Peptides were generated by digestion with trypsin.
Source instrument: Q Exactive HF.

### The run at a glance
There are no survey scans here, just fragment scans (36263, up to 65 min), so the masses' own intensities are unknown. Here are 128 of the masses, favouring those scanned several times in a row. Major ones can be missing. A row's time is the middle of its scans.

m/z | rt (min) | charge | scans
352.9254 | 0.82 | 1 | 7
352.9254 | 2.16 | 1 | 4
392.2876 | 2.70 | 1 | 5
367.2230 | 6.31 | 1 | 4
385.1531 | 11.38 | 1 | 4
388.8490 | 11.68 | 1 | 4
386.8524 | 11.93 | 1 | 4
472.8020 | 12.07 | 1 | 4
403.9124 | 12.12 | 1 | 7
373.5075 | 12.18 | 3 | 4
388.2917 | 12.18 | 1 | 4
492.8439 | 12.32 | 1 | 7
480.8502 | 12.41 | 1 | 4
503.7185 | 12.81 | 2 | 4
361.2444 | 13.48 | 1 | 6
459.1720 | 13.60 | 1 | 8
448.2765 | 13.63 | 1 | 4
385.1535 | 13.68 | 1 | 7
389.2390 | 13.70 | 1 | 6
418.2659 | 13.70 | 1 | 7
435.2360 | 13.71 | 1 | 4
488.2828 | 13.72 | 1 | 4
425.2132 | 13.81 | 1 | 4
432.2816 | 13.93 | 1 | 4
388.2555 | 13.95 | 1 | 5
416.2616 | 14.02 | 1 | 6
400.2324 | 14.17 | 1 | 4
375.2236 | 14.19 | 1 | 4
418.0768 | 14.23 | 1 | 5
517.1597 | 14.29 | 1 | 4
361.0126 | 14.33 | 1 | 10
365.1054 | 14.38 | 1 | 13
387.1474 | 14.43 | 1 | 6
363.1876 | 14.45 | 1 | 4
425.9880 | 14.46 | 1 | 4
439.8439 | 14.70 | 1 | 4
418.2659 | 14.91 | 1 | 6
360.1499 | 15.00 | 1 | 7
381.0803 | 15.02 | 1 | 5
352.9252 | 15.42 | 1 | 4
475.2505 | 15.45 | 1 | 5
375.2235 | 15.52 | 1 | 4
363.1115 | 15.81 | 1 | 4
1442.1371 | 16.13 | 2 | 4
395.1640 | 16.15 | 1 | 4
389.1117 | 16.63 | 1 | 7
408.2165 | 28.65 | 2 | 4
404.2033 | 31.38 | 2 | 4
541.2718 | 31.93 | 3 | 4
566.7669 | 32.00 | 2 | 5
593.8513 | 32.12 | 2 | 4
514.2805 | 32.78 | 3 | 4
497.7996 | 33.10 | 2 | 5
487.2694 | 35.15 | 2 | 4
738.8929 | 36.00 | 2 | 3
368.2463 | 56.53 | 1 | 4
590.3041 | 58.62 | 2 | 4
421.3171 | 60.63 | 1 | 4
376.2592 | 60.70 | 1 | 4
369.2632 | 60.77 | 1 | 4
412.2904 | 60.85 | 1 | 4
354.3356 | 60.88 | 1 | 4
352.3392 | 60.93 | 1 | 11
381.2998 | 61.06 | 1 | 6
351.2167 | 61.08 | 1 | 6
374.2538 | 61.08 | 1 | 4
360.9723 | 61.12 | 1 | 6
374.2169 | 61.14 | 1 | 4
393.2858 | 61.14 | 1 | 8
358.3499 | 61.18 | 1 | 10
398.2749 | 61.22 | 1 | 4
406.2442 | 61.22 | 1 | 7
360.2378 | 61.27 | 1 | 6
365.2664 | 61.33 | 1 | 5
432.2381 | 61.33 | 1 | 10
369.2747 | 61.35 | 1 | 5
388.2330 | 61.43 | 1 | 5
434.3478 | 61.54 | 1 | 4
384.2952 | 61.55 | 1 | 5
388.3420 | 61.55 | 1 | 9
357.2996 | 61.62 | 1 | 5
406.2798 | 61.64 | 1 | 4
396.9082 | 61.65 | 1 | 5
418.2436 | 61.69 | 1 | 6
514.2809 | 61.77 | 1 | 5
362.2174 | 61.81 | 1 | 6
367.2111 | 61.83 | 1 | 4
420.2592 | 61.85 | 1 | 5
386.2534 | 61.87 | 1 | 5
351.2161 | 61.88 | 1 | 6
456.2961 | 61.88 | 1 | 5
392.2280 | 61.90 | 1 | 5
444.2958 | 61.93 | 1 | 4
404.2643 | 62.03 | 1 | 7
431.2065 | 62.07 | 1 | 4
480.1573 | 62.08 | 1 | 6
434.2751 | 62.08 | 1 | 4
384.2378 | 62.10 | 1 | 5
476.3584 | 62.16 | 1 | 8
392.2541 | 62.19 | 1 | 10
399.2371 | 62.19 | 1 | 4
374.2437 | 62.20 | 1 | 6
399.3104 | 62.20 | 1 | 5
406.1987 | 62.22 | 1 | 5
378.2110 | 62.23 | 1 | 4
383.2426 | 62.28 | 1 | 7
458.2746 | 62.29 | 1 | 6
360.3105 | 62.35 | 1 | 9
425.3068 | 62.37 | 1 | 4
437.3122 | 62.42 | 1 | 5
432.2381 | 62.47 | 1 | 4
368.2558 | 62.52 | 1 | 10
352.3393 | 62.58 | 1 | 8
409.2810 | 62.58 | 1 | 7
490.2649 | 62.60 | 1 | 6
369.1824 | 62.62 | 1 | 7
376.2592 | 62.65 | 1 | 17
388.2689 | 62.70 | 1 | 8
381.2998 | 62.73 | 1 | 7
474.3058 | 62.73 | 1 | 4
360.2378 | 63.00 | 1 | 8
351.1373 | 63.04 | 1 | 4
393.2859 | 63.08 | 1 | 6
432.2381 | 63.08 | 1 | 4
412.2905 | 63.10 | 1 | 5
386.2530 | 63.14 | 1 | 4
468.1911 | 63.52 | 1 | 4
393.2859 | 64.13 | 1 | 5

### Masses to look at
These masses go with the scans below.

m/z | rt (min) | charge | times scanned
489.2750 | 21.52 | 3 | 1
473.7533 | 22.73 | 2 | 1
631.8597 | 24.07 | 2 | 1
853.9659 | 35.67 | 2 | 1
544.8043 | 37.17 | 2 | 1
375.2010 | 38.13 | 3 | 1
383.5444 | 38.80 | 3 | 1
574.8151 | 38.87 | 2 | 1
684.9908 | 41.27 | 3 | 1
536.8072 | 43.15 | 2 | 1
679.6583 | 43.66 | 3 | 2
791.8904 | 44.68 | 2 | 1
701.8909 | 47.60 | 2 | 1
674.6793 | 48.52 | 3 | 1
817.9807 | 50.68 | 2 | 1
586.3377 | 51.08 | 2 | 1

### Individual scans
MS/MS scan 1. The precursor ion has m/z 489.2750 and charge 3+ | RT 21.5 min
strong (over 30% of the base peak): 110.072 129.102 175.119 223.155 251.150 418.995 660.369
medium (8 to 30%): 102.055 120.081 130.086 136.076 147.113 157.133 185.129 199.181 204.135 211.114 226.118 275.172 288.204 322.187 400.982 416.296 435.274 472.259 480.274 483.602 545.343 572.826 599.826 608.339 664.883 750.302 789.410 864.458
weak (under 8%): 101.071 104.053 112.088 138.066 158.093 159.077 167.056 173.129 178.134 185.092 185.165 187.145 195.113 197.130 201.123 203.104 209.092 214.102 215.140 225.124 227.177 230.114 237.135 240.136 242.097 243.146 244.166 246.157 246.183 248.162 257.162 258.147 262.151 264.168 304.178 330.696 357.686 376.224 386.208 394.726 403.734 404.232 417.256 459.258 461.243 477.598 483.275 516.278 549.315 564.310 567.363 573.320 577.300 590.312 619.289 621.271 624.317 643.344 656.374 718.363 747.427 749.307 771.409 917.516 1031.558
Proposed sequence: HLALNKEDEKIR
Chance of being right: 0.99
Peak labels:
| m/z | ion |
|---|---|
| 102.055 | immonium E |
| 110.072 | immonium H |
| 112.088 | immonium R-NH3 |
| 157.133 | int(LA-CO) |
| 158.093 | y(1)-NH3 |
| 175.119 | y(1) |
| 185.129 | int(LA) |
| 223.155 | a(2) |
| 240.136 | int(KE-H2O) |
| 243.146 | int(NK) |
| 251.150 | b(2) |
| 258.147 | int(KE) |
| 264.168 | y(4)-H2O(2+) |
| 288.204 | y(2) |
| 304.178 | b(3)-H2O |
| 322.187 | b(3) |
| 330.696 | b(6)-NH3(2+) |
| 386.208 | y(6)-H2O(2+) |
| 394.726 | b(7)-H2O(2+) |
| 403.734 | b(7)(2+) |
| 416.296 | y(3) |
| 417.256 | b(4)-H2O |
| 435.274 | b(4) |
| 459.258 | y(7)(2+) |
| 461.243 | b(8)(2+) |
| 483.275 | precursor-H2O(3+) |
| 483.602 | precursor-NH3(3+) |
| 516.278 | y(8)(2+) |
| 545.343 | y(4) |
| 549.315 | b(5) |
| 564.310 | y(9)-NH3(2+) |
| 572.826 | y(9)(2+) |
| 599.826 | y(10)-NH3(2+) |
| 608.339 | y(10)(2+) |
| 643.344 | y(5)-NH3 |
| 656.374 | y(11)-NH3(2+) |
| 660.369 | y(5) |
| 664.883 | y(11)(2+) |
| 771.409 | y(6)-H2O |
| 789.410 | y(6) |
| 917.516 | y(7) |
| 1031.558 | y(8) |

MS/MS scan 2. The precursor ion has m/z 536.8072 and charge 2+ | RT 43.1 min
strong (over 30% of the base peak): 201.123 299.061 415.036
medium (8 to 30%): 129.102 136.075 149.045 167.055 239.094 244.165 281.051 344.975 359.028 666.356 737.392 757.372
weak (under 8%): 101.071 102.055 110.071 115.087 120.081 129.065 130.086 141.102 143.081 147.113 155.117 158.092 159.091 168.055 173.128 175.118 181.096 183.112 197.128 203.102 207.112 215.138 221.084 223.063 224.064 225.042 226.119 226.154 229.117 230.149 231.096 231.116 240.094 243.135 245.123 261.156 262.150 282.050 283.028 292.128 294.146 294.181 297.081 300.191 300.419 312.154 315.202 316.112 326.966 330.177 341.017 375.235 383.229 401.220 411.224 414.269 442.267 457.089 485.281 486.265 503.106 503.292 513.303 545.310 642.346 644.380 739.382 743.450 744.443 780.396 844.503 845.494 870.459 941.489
Proposed sequence: DITVVMVAPK
Chance of being right: 0.99
Peak labels:
| m/z | ion |
|---|---|
| 129.102 | y(1)-H2O |
| 130.086 | y(1)-NH3 |
| 147.113 | y(1) |
| 201.123 | a(2) |
| 226.154 | y(2)-H2O |
| 229.117 | b(2) |
| 244.165 | y(2) |
| 312.154 | b(3)-H2O |
| 315.202 | y(3) |
| 411.224 | b(4)-H2O |
| 414.269 | y(4) |
| 545.310 | y(5) |
| 644.380 | y(6) |
| 743.450 | y(7) |
| 844.503 | y(8) |

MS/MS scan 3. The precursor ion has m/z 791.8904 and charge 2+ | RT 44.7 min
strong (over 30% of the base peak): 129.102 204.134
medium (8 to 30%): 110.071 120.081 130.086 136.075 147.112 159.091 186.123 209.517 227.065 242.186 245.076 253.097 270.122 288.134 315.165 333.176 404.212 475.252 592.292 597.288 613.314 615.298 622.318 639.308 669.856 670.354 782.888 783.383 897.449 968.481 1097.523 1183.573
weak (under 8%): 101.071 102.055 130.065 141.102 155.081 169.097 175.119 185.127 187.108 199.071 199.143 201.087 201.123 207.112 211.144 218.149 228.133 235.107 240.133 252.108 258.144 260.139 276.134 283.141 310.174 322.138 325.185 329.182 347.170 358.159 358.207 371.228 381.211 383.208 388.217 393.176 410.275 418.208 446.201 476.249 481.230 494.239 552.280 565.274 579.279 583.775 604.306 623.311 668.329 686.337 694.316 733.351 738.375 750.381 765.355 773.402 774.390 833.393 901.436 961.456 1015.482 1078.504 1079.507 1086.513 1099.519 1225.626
Proposed sequence: EDLKEAFQFAAEGK
Chance of being right: 0.99
Peak labels:
| m/z | ion |
|---|---|
| 101.071 | immonium Q |
| 102.055 | a(1) |
| 120.081 | immonium F |
| 129.102 | y(1)-H2O |
| 130.086 | y(1)-NH3 |
| 147.112 | y(1) |
| 186.123 | y(2)-H2O |
| 187.108 | y(2)-NH3 |
| 201.087 | int(EA) |
| 204.134 | y(2) |
| 227.065 | b(2)-H2O |
| 240.133 | int(KE-H2O) |
| 242.186 | int(LK) |
| 245.076 | b(2) |
| 258.144 | int(KE) |
| 276.134 | int(FQ) |
| 315.165 | y(3)-H2O |
| 329.182 | int(KEA) |
| 333.176 | y(3) |
| 347.170 | int(AFQ) |
| 358.159 | b(3) |
| 371.228 | int(LKE) |
| 404.212 | y(4) |
| 418.208 | int(QFAA) |
| 475.252 | y(5) |
| 476.249 | int(KEAF) |
| 481.230 | b(8)(2+) |
| 494.239 | int(AFQF) |
| 597.288 | b(5)-H2O |
| 604.306 | y(6)-H2O |
| 613.314 | y(11)(2+) |
| 615.298 | b(5) |
| 622.318 | y(6) |
| 668.329 | b(6)-H2O |
| 669.856 | y(12)(2+) |
| 670.354 | y(12)(2+) 13C |
| 686.337 | b(6) |
| 733.351 | y(7)-NH3 |
| 750.381 | y(7) |
| 782.888 | precursor-H2O(2+) |
| 783.383 | precursor-NH3(2+) |
| 833.393 | b(7) |
| 897.449 | y(8) |
| 961.456 | b(8) |
| 968.481 | y(9) |
| 1079.507 | y(10)-H2O |
| 1097.523 | y(10) |
| 1225.626 | y(11) |

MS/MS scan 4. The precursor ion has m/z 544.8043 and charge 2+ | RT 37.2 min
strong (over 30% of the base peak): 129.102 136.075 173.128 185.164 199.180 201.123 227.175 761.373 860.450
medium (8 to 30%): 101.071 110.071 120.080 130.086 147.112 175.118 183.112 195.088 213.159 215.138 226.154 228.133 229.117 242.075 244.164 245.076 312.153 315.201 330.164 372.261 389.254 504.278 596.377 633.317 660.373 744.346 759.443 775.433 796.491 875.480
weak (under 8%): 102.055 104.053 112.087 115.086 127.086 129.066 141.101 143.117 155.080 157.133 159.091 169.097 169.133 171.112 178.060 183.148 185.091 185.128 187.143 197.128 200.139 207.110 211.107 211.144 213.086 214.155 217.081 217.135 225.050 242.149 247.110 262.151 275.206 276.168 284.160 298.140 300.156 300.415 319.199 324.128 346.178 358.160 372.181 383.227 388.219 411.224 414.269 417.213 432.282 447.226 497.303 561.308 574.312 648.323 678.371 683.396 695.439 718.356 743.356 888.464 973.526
Compared with scan 2, this peptide measures about 15.99 Da heavier. Shared peaks include scan 2's b(2), y(1), y(2), y(3) and y(4). Moved by the same mass: that scan's y(5) to 561.308, y(6) to 660.373, y(7) to 759.443.
Proposed sequence: DITVVM[+15.9949]VAPK
Chance of being right: 0.99
Peak labels:
| m/z | ion |
|---|---|
| 104.053 | immonium M |
| 129.102 | y(1)-H2O |
| 130.086 | y(1)-NH3 |
| 147.112 | y(1) |
| 201.123 | a(2) |
| 211.107 | b(2)-H2O |
| 226.154 | y(2)-H2O |
| 229.117 | b(2) |
| 244.164 | y(2) |
| 312.153 | b(3)-H2O |
| 315.201 | y(3) |
| 330.164 | b(3) |
| 346.178 | int(VVM[+15.9949]) |
| 411.224 | b(4)-H2O |
| 414.269 | y(4) |
| 417.213 | int(VM[+15.9949]VA) |
| 447.226 | int(TVVM[+15.9949]) |
| 497.303 | y(5)-CH4SO |
| 561.308 | y(5) |
| 596.377 | y(6)-CH4SO |
| 660.373 | y(6) |
| 695.439 | y(7)-CH4SO |
| 759.443 | y(7) |
| 796.491 | y(8)-CH4SO |

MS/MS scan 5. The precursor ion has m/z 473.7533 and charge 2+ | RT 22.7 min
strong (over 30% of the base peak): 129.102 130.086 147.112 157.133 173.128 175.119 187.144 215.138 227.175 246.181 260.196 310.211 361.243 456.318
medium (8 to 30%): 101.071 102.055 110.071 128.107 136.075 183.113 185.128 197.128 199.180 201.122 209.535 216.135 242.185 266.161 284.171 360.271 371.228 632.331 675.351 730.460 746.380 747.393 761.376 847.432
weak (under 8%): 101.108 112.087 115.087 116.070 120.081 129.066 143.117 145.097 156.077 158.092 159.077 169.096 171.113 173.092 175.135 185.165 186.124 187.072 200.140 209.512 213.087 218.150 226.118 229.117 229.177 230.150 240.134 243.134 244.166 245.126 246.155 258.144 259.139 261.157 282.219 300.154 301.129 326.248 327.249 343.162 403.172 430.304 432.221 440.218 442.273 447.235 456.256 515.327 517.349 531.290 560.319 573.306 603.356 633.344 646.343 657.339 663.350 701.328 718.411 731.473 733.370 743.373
Proposed sequence: VTADLYHK
Chance of being right: 0.99
Peak labels:
| m/z | ion |
|---|---|
| 101.108 | immonium K |
| 110.071 | immonium H |
| 129.102 | y(1)-H2O |
| 130.086 | y(1)-NH3 |
| 136.075 | immonium Y |
| 147.112 | y(1) |
| 173.128 | a(2) |
| 183.113 | b(2)-H2O |
| 201.122 | b(2) |
| 244.166 | a(3) |
| 266.161 | y(2)-H2O |
| 284.171 | y(2) |
| 300.154 | int(ADL) |
| 447.235 | y(3) |
| 560.319 | y(4) |
| 657.339 | y(5)-H2O |
| 675.351 | y(5) |
| 746.380 | y(6) |
| 847.432 | y(7) |

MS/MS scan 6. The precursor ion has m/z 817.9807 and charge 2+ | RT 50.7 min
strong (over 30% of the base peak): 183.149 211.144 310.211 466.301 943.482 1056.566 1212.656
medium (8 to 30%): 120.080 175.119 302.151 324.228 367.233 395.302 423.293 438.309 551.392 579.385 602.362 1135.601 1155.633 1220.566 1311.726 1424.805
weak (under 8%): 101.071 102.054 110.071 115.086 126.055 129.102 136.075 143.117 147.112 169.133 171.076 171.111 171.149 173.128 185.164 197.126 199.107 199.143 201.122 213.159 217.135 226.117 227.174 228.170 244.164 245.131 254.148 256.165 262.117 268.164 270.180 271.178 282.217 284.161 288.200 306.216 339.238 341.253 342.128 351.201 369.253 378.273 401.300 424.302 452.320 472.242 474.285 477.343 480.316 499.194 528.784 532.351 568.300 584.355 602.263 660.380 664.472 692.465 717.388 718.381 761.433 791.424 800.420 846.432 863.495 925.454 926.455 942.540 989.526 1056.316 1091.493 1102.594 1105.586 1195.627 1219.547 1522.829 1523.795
Proposed sequence: IPLVGVIPEDQSVLR
Chance of being right: 0.99
Peak labels:
| m/z | ion |
|---|---|
| 101.071 | immonium Q |
| 102.054 | immonium E |
| 175.119 | y(1) |
| 183.149 | a(2) |
| 185.164 | int(LV-CO) |
| 211.144 | b(2) |
| 213.159 | int(LV) |
| 256.165 | int(VGV) |
| 270.180 | int(LVG) |
| 271.178 | y(2)-NH3 |
| 288.200 | y(2) |
| 306.216 | b(3)-H2O |
| 310.211 | int(PLV) |
| 324.228 | b(3) |
| 342.128 | int(PED) |
| 367.233 | int(PLVG) |
| 395.302 | a(4) |
| 423.293 | b(4) |
| 452.320 | a(5) |
| 466.301 | int(PLVGV) |
| 472.242 | y(8)(2+) |
| 480.316 | b(5) |
| 528.784 | y(9)(2+) |
| 551.392 | a(6) |
| 579.385 | b(6) |
| 584.355 | y(5)-H2O |
| 602.362 | y(5) |
| 664.472 | a(7) |
| 692.465 | b(7) |
| 717.388 | y(6) |
| 761.433 | y(14)(2+) |
| 846.432 | y(7) |
| 926.455 | y(8)-NH3 |
| 943.482 | y(8) |
| 1056.566 | y(9) |
| 1155.633 | y(10) |
| 1195.627 | y(11)-NH3 |
| 1212.656 | y(11) |
| 1311.726 | y(12) |
| 1424.805 | y(13) |

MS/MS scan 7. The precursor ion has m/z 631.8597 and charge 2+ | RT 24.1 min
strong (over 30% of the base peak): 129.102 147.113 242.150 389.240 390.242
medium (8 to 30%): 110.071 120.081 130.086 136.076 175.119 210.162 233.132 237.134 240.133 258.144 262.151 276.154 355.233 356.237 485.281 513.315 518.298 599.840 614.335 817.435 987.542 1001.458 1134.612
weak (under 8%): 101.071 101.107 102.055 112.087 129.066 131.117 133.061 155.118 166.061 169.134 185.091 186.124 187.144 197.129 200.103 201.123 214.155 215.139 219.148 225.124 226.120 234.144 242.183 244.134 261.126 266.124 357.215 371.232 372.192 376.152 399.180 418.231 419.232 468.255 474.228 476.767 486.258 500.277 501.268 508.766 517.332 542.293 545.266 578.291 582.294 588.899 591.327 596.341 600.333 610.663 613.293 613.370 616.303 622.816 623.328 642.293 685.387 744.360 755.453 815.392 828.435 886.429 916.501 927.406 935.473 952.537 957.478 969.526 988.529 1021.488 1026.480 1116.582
Proposed sequence: KFAVDQGKLEK
Chance of being right: 0.99
Peak labels:
| m/z | ion |
|---|---|
| 101.071 | immonium Q |
| 101.107 | a(1) |
| 102.055 | immonium E |
| 120.081 | immonium F |
| 129.102 | y(1)-H2O |
| 130.086 | y(1)-NH3 |
| 147.113 | y(1) |
| 258.144 | y(2)-H2O |
| 276.154 | y(2) |
| 371.232 | y(3)-H2O |
| 389.240 | y(3) |
| 485.281 | b(9)-H2O(2+) |
| 517.332 | y(4) |
| 685.387 | y(6)-NH3 |
| 817.435 | y(7) |
| 916.501 | y(8) |
| 969.526 | y(9)-H2O |
| 987.542 | y(9) |
| 1134.612 | y(10) |

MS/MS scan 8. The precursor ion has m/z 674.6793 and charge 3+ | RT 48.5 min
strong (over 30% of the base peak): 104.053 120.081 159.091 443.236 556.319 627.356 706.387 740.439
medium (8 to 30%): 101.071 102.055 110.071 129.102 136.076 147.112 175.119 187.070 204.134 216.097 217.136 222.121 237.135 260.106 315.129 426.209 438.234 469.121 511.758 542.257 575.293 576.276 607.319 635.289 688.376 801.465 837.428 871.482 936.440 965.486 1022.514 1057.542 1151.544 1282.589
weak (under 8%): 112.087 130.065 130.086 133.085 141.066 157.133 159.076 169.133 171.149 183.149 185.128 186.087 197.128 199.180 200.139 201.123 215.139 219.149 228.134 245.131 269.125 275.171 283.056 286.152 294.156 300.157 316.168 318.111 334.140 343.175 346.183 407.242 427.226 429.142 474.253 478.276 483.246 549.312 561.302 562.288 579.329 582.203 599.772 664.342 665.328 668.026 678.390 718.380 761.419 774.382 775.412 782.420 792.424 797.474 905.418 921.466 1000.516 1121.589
Proposed sequence: VHGLAEVMQGEMIALPGNR
Chance of being right: 0.99
Peak labels:
| m/z | ion |
|---|---|
| 101.071 | immonium Q |
| 102.055 | immonium E |
| 104.053 | immonium M |
| 110.071 | immonium H |
| 112.087 | immonium R-NH3 |
| 157.133 | int(LA-CO) |
| 159.076 | int(GE-CO) |
| 175.119 | y(1) |
| 185.128 | int(LA) |
| 186.087 | int(QG) |
| 187.070 | int(GE) |
| 217.136 | int(MI-CO) |
| 222.121 | y(4)(2+) |
| 237.135 | b(2) |
| 245.131 | int(MI) |
| 260.106 | int(MQ) |
| 269.125 | int(PGN) |
| 294.156 | b(3) |
| 300.157 | int(AEV) |
| 315.129 | int(QGE) |
| 316.168 | int(MIA) |
| 318.111 | int(GEM) |
| 346.183 | y(3) |
| 407.242 | b(4) |
| 426.209 | y(4)-NH3 |
| 443.236 | y(4) |
| 478.276 | b(5) |
| 483.246 | b(9)(2+) |
| 511.758 | b(10)(2+) |
| 556.319 | y(5) |
| 576.276 | b(11)(2+) |
| 607.319 | b(6) |
| 627.356 | y(6) |
| 678.390 | a(7) |
| 688.376 | b(7)-H2O |
| 706.387 | b(7) |
| 740.439 | y(7) |
| 837.428 | b(8) |
| 871.482 | y(8) |
| 965.486 | b(9) |
| 1000.516 | y(9) |
| 1022.514 | b(10) |
| 1057.542 | y(10) |
| 1151.544 | b(11) |
| 1282.589 | b(12) |

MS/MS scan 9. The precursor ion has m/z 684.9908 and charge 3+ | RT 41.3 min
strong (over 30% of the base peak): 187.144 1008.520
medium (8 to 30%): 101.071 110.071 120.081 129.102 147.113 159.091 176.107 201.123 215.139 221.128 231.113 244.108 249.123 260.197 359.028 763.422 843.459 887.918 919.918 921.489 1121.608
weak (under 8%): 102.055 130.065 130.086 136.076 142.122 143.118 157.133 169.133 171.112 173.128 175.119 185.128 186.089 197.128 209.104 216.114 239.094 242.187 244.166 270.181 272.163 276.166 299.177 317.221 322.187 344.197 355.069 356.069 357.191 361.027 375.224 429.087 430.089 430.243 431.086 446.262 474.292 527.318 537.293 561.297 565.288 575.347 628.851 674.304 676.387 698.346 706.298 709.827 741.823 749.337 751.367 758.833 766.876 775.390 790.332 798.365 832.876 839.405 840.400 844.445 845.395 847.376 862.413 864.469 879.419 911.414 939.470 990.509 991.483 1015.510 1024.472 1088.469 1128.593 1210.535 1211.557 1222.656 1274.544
Proposed sequence: TIGWIAHWNEM[+15.9949]HDEGIK
Chance of being right: 0.99
Peak labels:
| m/z | ion |
|---|---|
| 102.055 | immonium E |
| 110.071 | immonium H |
| 129.102 | y(1)-H2O |
| 130.086 | y(1)-NH3 |
| 147.113 | y(1) |
| 159.091 | immonium W |
| 187.144 | a(2) |
| 197.128 | b(2)-H2O |
| 215.139 | b(2) |
| 242.187 | y(2)-H2O |
| 244.166 | a(3) |
| 260.197 | y(2) |
| 272.163 | b(3) |
| 317.221 | y(3) |
| 322.187 | int(IAH) |
| 357.191 | int(IGW) |
| 446.262 | y(4) |
| 674.304 | y(11)-CH4SO(2+) |
| 698.346 | y(6) |
| 706.298 | y(11)(2+) |
| 709.827 | y(12)-CH4SO(2+) |
| 741.823 | y(12)(2+) |
| 798.365 | y(13)(2+) |
| 887.918 | y(15)-CH4SO(2+) |
| 911.414 | y(15)-NH3(2+) |
| 919.918 | y(15)(2+) |
| 1024.472 | y(9)-CH4SO |
| 1088.469 | y(9) |
| 1274.544 | y(10) |

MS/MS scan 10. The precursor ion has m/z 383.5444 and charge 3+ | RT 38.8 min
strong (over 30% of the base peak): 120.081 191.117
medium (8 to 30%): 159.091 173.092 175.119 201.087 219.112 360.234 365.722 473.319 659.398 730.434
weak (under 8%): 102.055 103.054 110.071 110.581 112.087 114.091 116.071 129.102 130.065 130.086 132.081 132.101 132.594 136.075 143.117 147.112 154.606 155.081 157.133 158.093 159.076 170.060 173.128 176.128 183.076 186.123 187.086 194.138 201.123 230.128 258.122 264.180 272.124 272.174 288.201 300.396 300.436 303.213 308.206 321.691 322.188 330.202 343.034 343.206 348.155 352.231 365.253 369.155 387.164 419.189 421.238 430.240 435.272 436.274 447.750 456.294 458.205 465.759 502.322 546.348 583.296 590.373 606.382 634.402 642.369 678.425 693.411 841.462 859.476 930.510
Proposed sequence: AFAEAWLGKR
Chance of being right: 0.99
Peak labels:
| m/z | ion |
|---|---|
| 102.055 | immonium E |
| 112.087 | immonium R-NH3 |
| 120.081 | immonium F |
| 158.093 | y(1)-NH3 |
| 159.091 | immonium W |
| 173.092 | int(AE-CO) |
| 175.119 | y(1) |
| 183.076 | int(AE-H2O) |
| 186.123 | int(GK) |
| 191.117 | a(2) |
| 201.087 | int(AE) |
| 219.112 | b(2) |
| 230.128 | int(AW-CO) |
| 258.122 | int(AW) |
| 272.124 | int(AEA) |
| 303.213 | y(2) |
| 321.691 | y(5)-NH3(2+) |
| 330.202 | y(5)(2+) |
| 343.206 | y(3)-NH3 |
| 348.155 | int(FAE) |
| 360.234 | y(3) |
| 365.722 | y(6)(2+) |
| 369.155 | int(EAW-H2O) |
| 387.164 | int(EAW) |
| 419.189 | b(4) |
| 421.238 | y(7)-H2O(2+) |
| 430.240 | y(7)(2+) |
| 456.294 | y(4)-NH3 |
| 458.205 | int(AEAW) |
| 465.759 | y(8)(2+) |
| 473.319 | y(4) |
| 642.369 | y(5)-NH3 |
| 659.398 | y(5) |
| 730.434 | y(6) |
| 841.462 | y(7)-H2O |
| 859.476 | y(7) |
| 930.510 | y(8) |

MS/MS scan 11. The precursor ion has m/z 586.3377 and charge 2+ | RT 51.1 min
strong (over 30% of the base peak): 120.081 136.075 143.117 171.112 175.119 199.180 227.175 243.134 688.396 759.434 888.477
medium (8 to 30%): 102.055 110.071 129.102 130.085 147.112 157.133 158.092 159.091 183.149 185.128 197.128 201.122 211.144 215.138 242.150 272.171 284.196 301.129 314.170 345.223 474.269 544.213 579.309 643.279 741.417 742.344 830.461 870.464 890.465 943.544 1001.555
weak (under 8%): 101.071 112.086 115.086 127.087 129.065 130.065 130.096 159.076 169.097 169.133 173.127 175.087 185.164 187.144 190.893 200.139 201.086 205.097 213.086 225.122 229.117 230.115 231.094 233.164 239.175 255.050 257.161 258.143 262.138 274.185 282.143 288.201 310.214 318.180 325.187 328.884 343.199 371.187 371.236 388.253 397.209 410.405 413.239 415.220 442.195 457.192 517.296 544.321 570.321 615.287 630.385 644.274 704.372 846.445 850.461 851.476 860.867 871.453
Proposed sequence: GLIEATLEAVR
Chance of being right: 0.99
Peak labels:
| m/z | ion |
|---|---|
| 102.055 | immonium E |
| 112.086 | immonium R-NH3 |
| 143.117 | a(2) |
| 158.092 | y(1)-NH3 |
| 171.112 | b(2) |
| 175.119 | y(1) |
| 257.161 | y(2)-NH3 |
| 274.185 | y(2) |
| 284.196 | b(3) |
| 314.170 | int(IEA) |
| 345.223 | y(3) |
| 413.239 | b(4) |
| 415.220 | int(IEAT) |
| 474.269 | y(4) |
| 570.321 | y(5)-NH3 |
| 688.396 | y(6) |
| 741.417 | y(7)-H2O |
| 759.434 | y(7) |
| 870.464 | y(8)-H2O |
| 871.453 | y(8)-NH3 |
| 888.477 | y(8) |
| 1001.555 | y(9) |
Further peaks fit a co-eluting peptide: ILLAELEQLK (2+, m/z 585.36): y(1) 147.112, b(2) 227.175, y(3) 388.253, y(4) 517.296, y(5) 630.385, y(7) 830.461, y(8) 943.544

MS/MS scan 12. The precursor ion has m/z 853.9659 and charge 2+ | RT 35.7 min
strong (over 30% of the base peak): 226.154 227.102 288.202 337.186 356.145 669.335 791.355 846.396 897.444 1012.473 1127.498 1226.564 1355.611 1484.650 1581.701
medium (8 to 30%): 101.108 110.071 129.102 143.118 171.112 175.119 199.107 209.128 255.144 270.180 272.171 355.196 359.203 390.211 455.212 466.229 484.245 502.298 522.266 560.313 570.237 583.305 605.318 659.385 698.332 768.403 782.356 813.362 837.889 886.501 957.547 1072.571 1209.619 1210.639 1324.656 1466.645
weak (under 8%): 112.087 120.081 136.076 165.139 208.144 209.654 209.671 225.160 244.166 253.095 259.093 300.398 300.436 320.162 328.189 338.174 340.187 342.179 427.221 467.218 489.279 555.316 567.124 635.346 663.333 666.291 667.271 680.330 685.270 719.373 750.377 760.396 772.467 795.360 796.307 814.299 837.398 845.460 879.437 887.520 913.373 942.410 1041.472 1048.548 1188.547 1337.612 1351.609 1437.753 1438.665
Proposed sequence: AVVLDHDANIVAVSQR
Chance of being right: 0.90
Peak labels:
| m/z | ion |
|---|---|
| 110.071 | immonium H |
| 112.087 | immonium R-NH3 |
| 143.118 | a(2) |
| 171.112 | b(2) |
| 175.119 | y(1) |
| 270.180 | b(3) |
| 390.211 | y(3) |
| 489.279 | y(4) |
| 560.313 | y(5) |
| 605.318 | y(11)(2+) |
| 635.346 | b(6) |
| 659.385 | y(6) |
| 719.373 | y(13)(2+) |
| 750.377 | b(7) |
| 760.396 | y(14)-NH3(2+) |
| 772.467 | y(7) |
| 845.460 | precursor-NH3(2+) |
| 886.501 | y(8) |
| 957.547 | y(9) |
| 1048.548 | b(10) |
| 1072.571 | y(10) |
| 1209.619 | y(11) |
| 1324.656 | y(12) |
| 1437.753 | y(13) |

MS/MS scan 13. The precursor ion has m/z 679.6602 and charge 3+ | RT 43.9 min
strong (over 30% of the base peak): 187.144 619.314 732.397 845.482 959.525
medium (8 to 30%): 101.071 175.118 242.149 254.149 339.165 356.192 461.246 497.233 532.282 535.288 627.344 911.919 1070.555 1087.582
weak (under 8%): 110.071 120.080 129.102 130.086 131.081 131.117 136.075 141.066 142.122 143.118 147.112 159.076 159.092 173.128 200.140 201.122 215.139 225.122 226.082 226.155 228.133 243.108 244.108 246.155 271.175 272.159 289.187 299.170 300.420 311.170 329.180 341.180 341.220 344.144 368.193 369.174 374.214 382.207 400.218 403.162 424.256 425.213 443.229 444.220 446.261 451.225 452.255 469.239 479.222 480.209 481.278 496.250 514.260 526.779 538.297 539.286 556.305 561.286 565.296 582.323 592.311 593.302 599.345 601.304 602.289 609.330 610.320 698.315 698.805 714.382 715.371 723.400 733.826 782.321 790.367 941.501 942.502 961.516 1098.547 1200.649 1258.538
Compared with scan 9, the neutral mass is about 15.99 Da lighter. The peaks in common include that scan's b(2), b(3), y(1) and y(4). Shifted by that mass, divided by the ion's charge: scan 9's y(10) to 1258.538, y(11)(2+) to 698.315, y(12)(2+) to 733.826, y(13)(2+) to 790.367, y(15)(2+) to 911.919.
Proposed sequence: TIGWIAHWNEMHDEGIK
Chance of being right: 0.90
Peak labels:
| m/z | ion |
|---|---|
| 110.071 | immonium H |
| 129.102 | y(1)-H2O |
| 130.086 | y(1)-NH3 |
| 147.112 | y(1) |
| 159.092 | immonium W |
| 187.144 | a(2) |
| 215.139 | b(2) |
| 254.149 | b(3)-H2O |
| 272.159 | b(3) |
| 446.261 | y(4) |
| 561.286 | y(5) |
| 698.315 | y(11)(2+) |
| 733.826 | y(12)(2+) |
| 790.367 | y(13)(2+) |
| 911.919 | y(15)(2+) |
| 1258.538 | y(10) |
Further peaks fit a co-eluting peptide: ASLQNLLSASQAR (2+, m/z 679.87): b(2) 159.076, y(1) 175.118, y(2) 246.155, y(3) 374.214, b(4) 400.218, y(4) 461.246, b(5) 514.260, y(5) 532.282, y(6) 619.314, b(6) 627.344, y(7) 732.397, y(8) 845.482, y(9) 959.525, y(10) 1087.582

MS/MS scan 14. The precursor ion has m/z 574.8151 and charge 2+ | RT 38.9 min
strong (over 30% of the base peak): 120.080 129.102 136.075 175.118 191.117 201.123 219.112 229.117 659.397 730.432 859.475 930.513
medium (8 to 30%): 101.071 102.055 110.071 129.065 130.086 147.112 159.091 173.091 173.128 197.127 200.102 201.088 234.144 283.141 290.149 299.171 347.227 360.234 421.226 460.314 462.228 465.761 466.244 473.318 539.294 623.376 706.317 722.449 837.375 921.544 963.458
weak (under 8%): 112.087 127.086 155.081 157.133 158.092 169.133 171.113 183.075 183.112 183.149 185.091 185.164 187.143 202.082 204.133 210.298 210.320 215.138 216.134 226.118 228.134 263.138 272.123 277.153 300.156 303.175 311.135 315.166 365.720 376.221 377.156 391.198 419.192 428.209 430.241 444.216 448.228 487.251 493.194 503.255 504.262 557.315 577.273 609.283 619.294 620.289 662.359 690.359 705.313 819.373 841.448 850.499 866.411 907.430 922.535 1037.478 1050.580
Same neutral mass as scan 10, in a different charge state and at about the same time. Shared peaks include scan 10's y(4), y(5), y(6), y(6)(2+), y(7), y(7)(2+), y(8) and y(8)(2+).
Proposed sequence: AFAEAWLGKR
Chance of being right: 0.99
Peak labels:
| m/z | ion |
|---|---|
| 102.055 | immonium E |
| 112.087 | immonium R-NH3 |
| 120.080 | immonium F |
| 158.092 | y(1)-NH3 |
| 159.091 | immonium W |
| 171.113 | int(LG) |
| 173.091 | int(AE-CO) |
| 175.118 | y(1) |
| 183.075 | int(AE-H2O) |
| 191.117 | a(2) |
| 201.088 | int(AE) |
| 219.112 | b(2) |
| 272.123 | int(AEA) |
| 290.149 | b(3) |
| 360.234 | y(3) |
| 365.720 | y(6)(2+) |
| 391.198 | a(4) |
| 419.192 | b(4) |
| 430.241 | y(7)(2+) |
| 465.761 | y(8)(2+) |
| 473.318 | y(4) |
| 539.294 | y(9)(2+) |
| 659.397 | y(5) |
| 730.432 | y(6) |
| 859.475 | y(7) |
| 930.513 | y(8) |

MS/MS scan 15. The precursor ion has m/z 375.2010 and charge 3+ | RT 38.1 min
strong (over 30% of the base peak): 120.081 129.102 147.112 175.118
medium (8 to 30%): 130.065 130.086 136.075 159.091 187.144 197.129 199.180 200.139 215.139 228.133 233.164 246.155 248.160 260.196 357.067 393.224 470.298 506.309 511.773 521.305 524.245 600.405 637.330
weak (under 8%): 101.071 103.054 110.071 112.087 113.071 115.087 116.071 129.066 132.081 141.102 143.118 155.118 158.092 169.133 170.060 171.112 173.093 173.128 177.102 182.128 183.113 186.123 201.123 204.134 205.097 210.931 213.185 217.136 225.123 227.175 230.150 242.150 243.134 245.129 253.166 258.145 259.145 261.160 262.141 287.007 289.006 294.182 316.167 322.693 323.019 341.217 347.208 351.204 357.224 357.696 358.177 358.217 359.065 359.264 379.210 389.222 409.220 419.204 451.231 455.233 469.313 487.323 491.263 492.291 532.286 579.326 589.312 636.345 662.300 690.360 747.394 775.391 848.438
Proposed sequence: TLRFDGWTK
Chance of being right: 0.99
Peak labels:
| m/z | ion |
|---|---|
| 112.087 | immonium R-NH3 |
| 116.071 | y(2)-NH3(2+) |
| 120.081 | immonium F |
| 129.102 | y(1)-H2O |
| 130.086 | y(1)-NH3 |
| 147.112 | y(1) |
| 159.091 | immonium W |
| 186.123 | b(3)(2+) |
| 187.144 | a(2) |
| 197.129 | b(2)-H2O |
| 215.139 | b(2) |
| 230.150 | y(2)-H2O |
| 248.160 | y(2) |
| 419.204 | int(RFD) |
| 455.233 | y(7)(2+) |
| 491.263 | y(4) |
| 511.773 | y(8)(2+) |
| 532.286 | int(LRFD) |
| 690.360 | b(6) |

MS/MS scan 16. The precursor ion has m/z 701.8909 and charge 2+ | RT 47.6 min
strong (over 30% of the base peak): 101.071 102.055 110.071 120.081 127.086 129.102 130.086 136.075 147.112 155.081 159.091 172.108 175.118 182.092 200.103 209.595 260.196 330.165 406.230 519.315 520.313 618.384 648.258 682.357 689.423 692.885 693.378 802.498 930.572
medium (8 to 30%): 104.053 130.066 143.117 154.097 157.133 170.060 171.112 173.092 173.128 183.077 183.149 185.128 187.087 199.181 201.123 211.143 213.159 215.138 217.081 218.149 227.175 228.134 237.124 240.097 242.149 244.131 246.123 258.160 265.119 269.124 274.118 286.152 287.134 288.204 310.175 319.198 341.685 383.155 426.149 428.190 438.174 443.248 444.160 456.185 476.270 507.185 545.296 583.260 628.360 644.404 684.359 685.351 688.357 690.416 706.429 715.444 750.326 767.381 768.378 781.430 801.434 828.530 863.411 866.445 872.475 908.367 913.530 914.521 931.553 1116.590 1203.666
Proposed sequence: QASWQLAVLSTAK
Chance of being right: 0.99
Peak labels:
| m/z | ion |
|---|---|
| 101.071 | a(1) |
| 129.102 | y(1)-H2O |
| 130.086 | y(1)-NH3 |
| 147.112 | y(1) |
| 159.091 | immonium W |
| 172.108 | a(2) |
| 182.092 | b(2)-H2O |
| 183.077 | b(2)-NH3 |
| 200.103 | b(2) |
| 201.123 | y(2)-NH3 |
| 218.149 | y(2) |
| 269.124 | b(3)-H2O |
| 287.134 | b(3) |
| 319.198 | y(3) |
| 406.230 | y(4) |
| 456.185 | b(4)-NH3 |
| 519.315 | y(5) |
| 583.260 | b(5)-H2O |
| 618.384 | y(6) |
| 689.423 | y(7) |
| 692.885 | precursor-H2O(2+) |
| 693.378 | precursor-NH3(2+) |
| 767.381 | b(7)-H2O |
| 768.378 | b(7)-NH3 |
| 802.498 | y(8) |
| 866.445 | b(8)-H2O |
| 913.530 | y(9)-NH3 |
| 930.572 | y(9) |
| 1203.666 | y(11) |

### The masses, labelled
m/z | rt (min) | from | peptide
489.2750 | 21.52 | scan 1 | HLALNKEDEKIR
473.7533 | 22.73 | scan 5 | VTADLYHK
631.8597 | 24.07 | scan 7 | KFAVDQGKLEK
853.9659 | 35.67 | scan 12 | AVVLDHDANIVAVSQR
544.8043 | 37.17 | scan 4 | DITVVM[+15.9949]VAPK
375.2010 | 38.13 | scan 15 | TLRFDGWTK
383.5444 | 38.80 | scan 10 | AFAEAWLGKR
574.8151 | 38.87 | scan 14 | AFAEAWLGKR
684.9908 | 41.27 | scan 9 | TIGWIAHWNEM[+15.9949]HDEGIK
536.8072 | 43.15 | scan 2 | DITVVMVAPK
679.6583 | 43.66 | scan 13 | TIGWIAHWNEMHDEGIK
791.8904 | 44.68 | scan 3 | EDLKEAFQFAAEGK
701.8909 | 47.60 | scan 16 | QASWQLAVLSTAK
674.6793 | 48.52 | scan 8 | VHGLAEVMQGEMIALPGNR
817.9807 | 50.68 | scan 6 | IPLVGVIPEDQSVLR
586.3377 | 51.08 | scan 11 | GLIEATLEAVR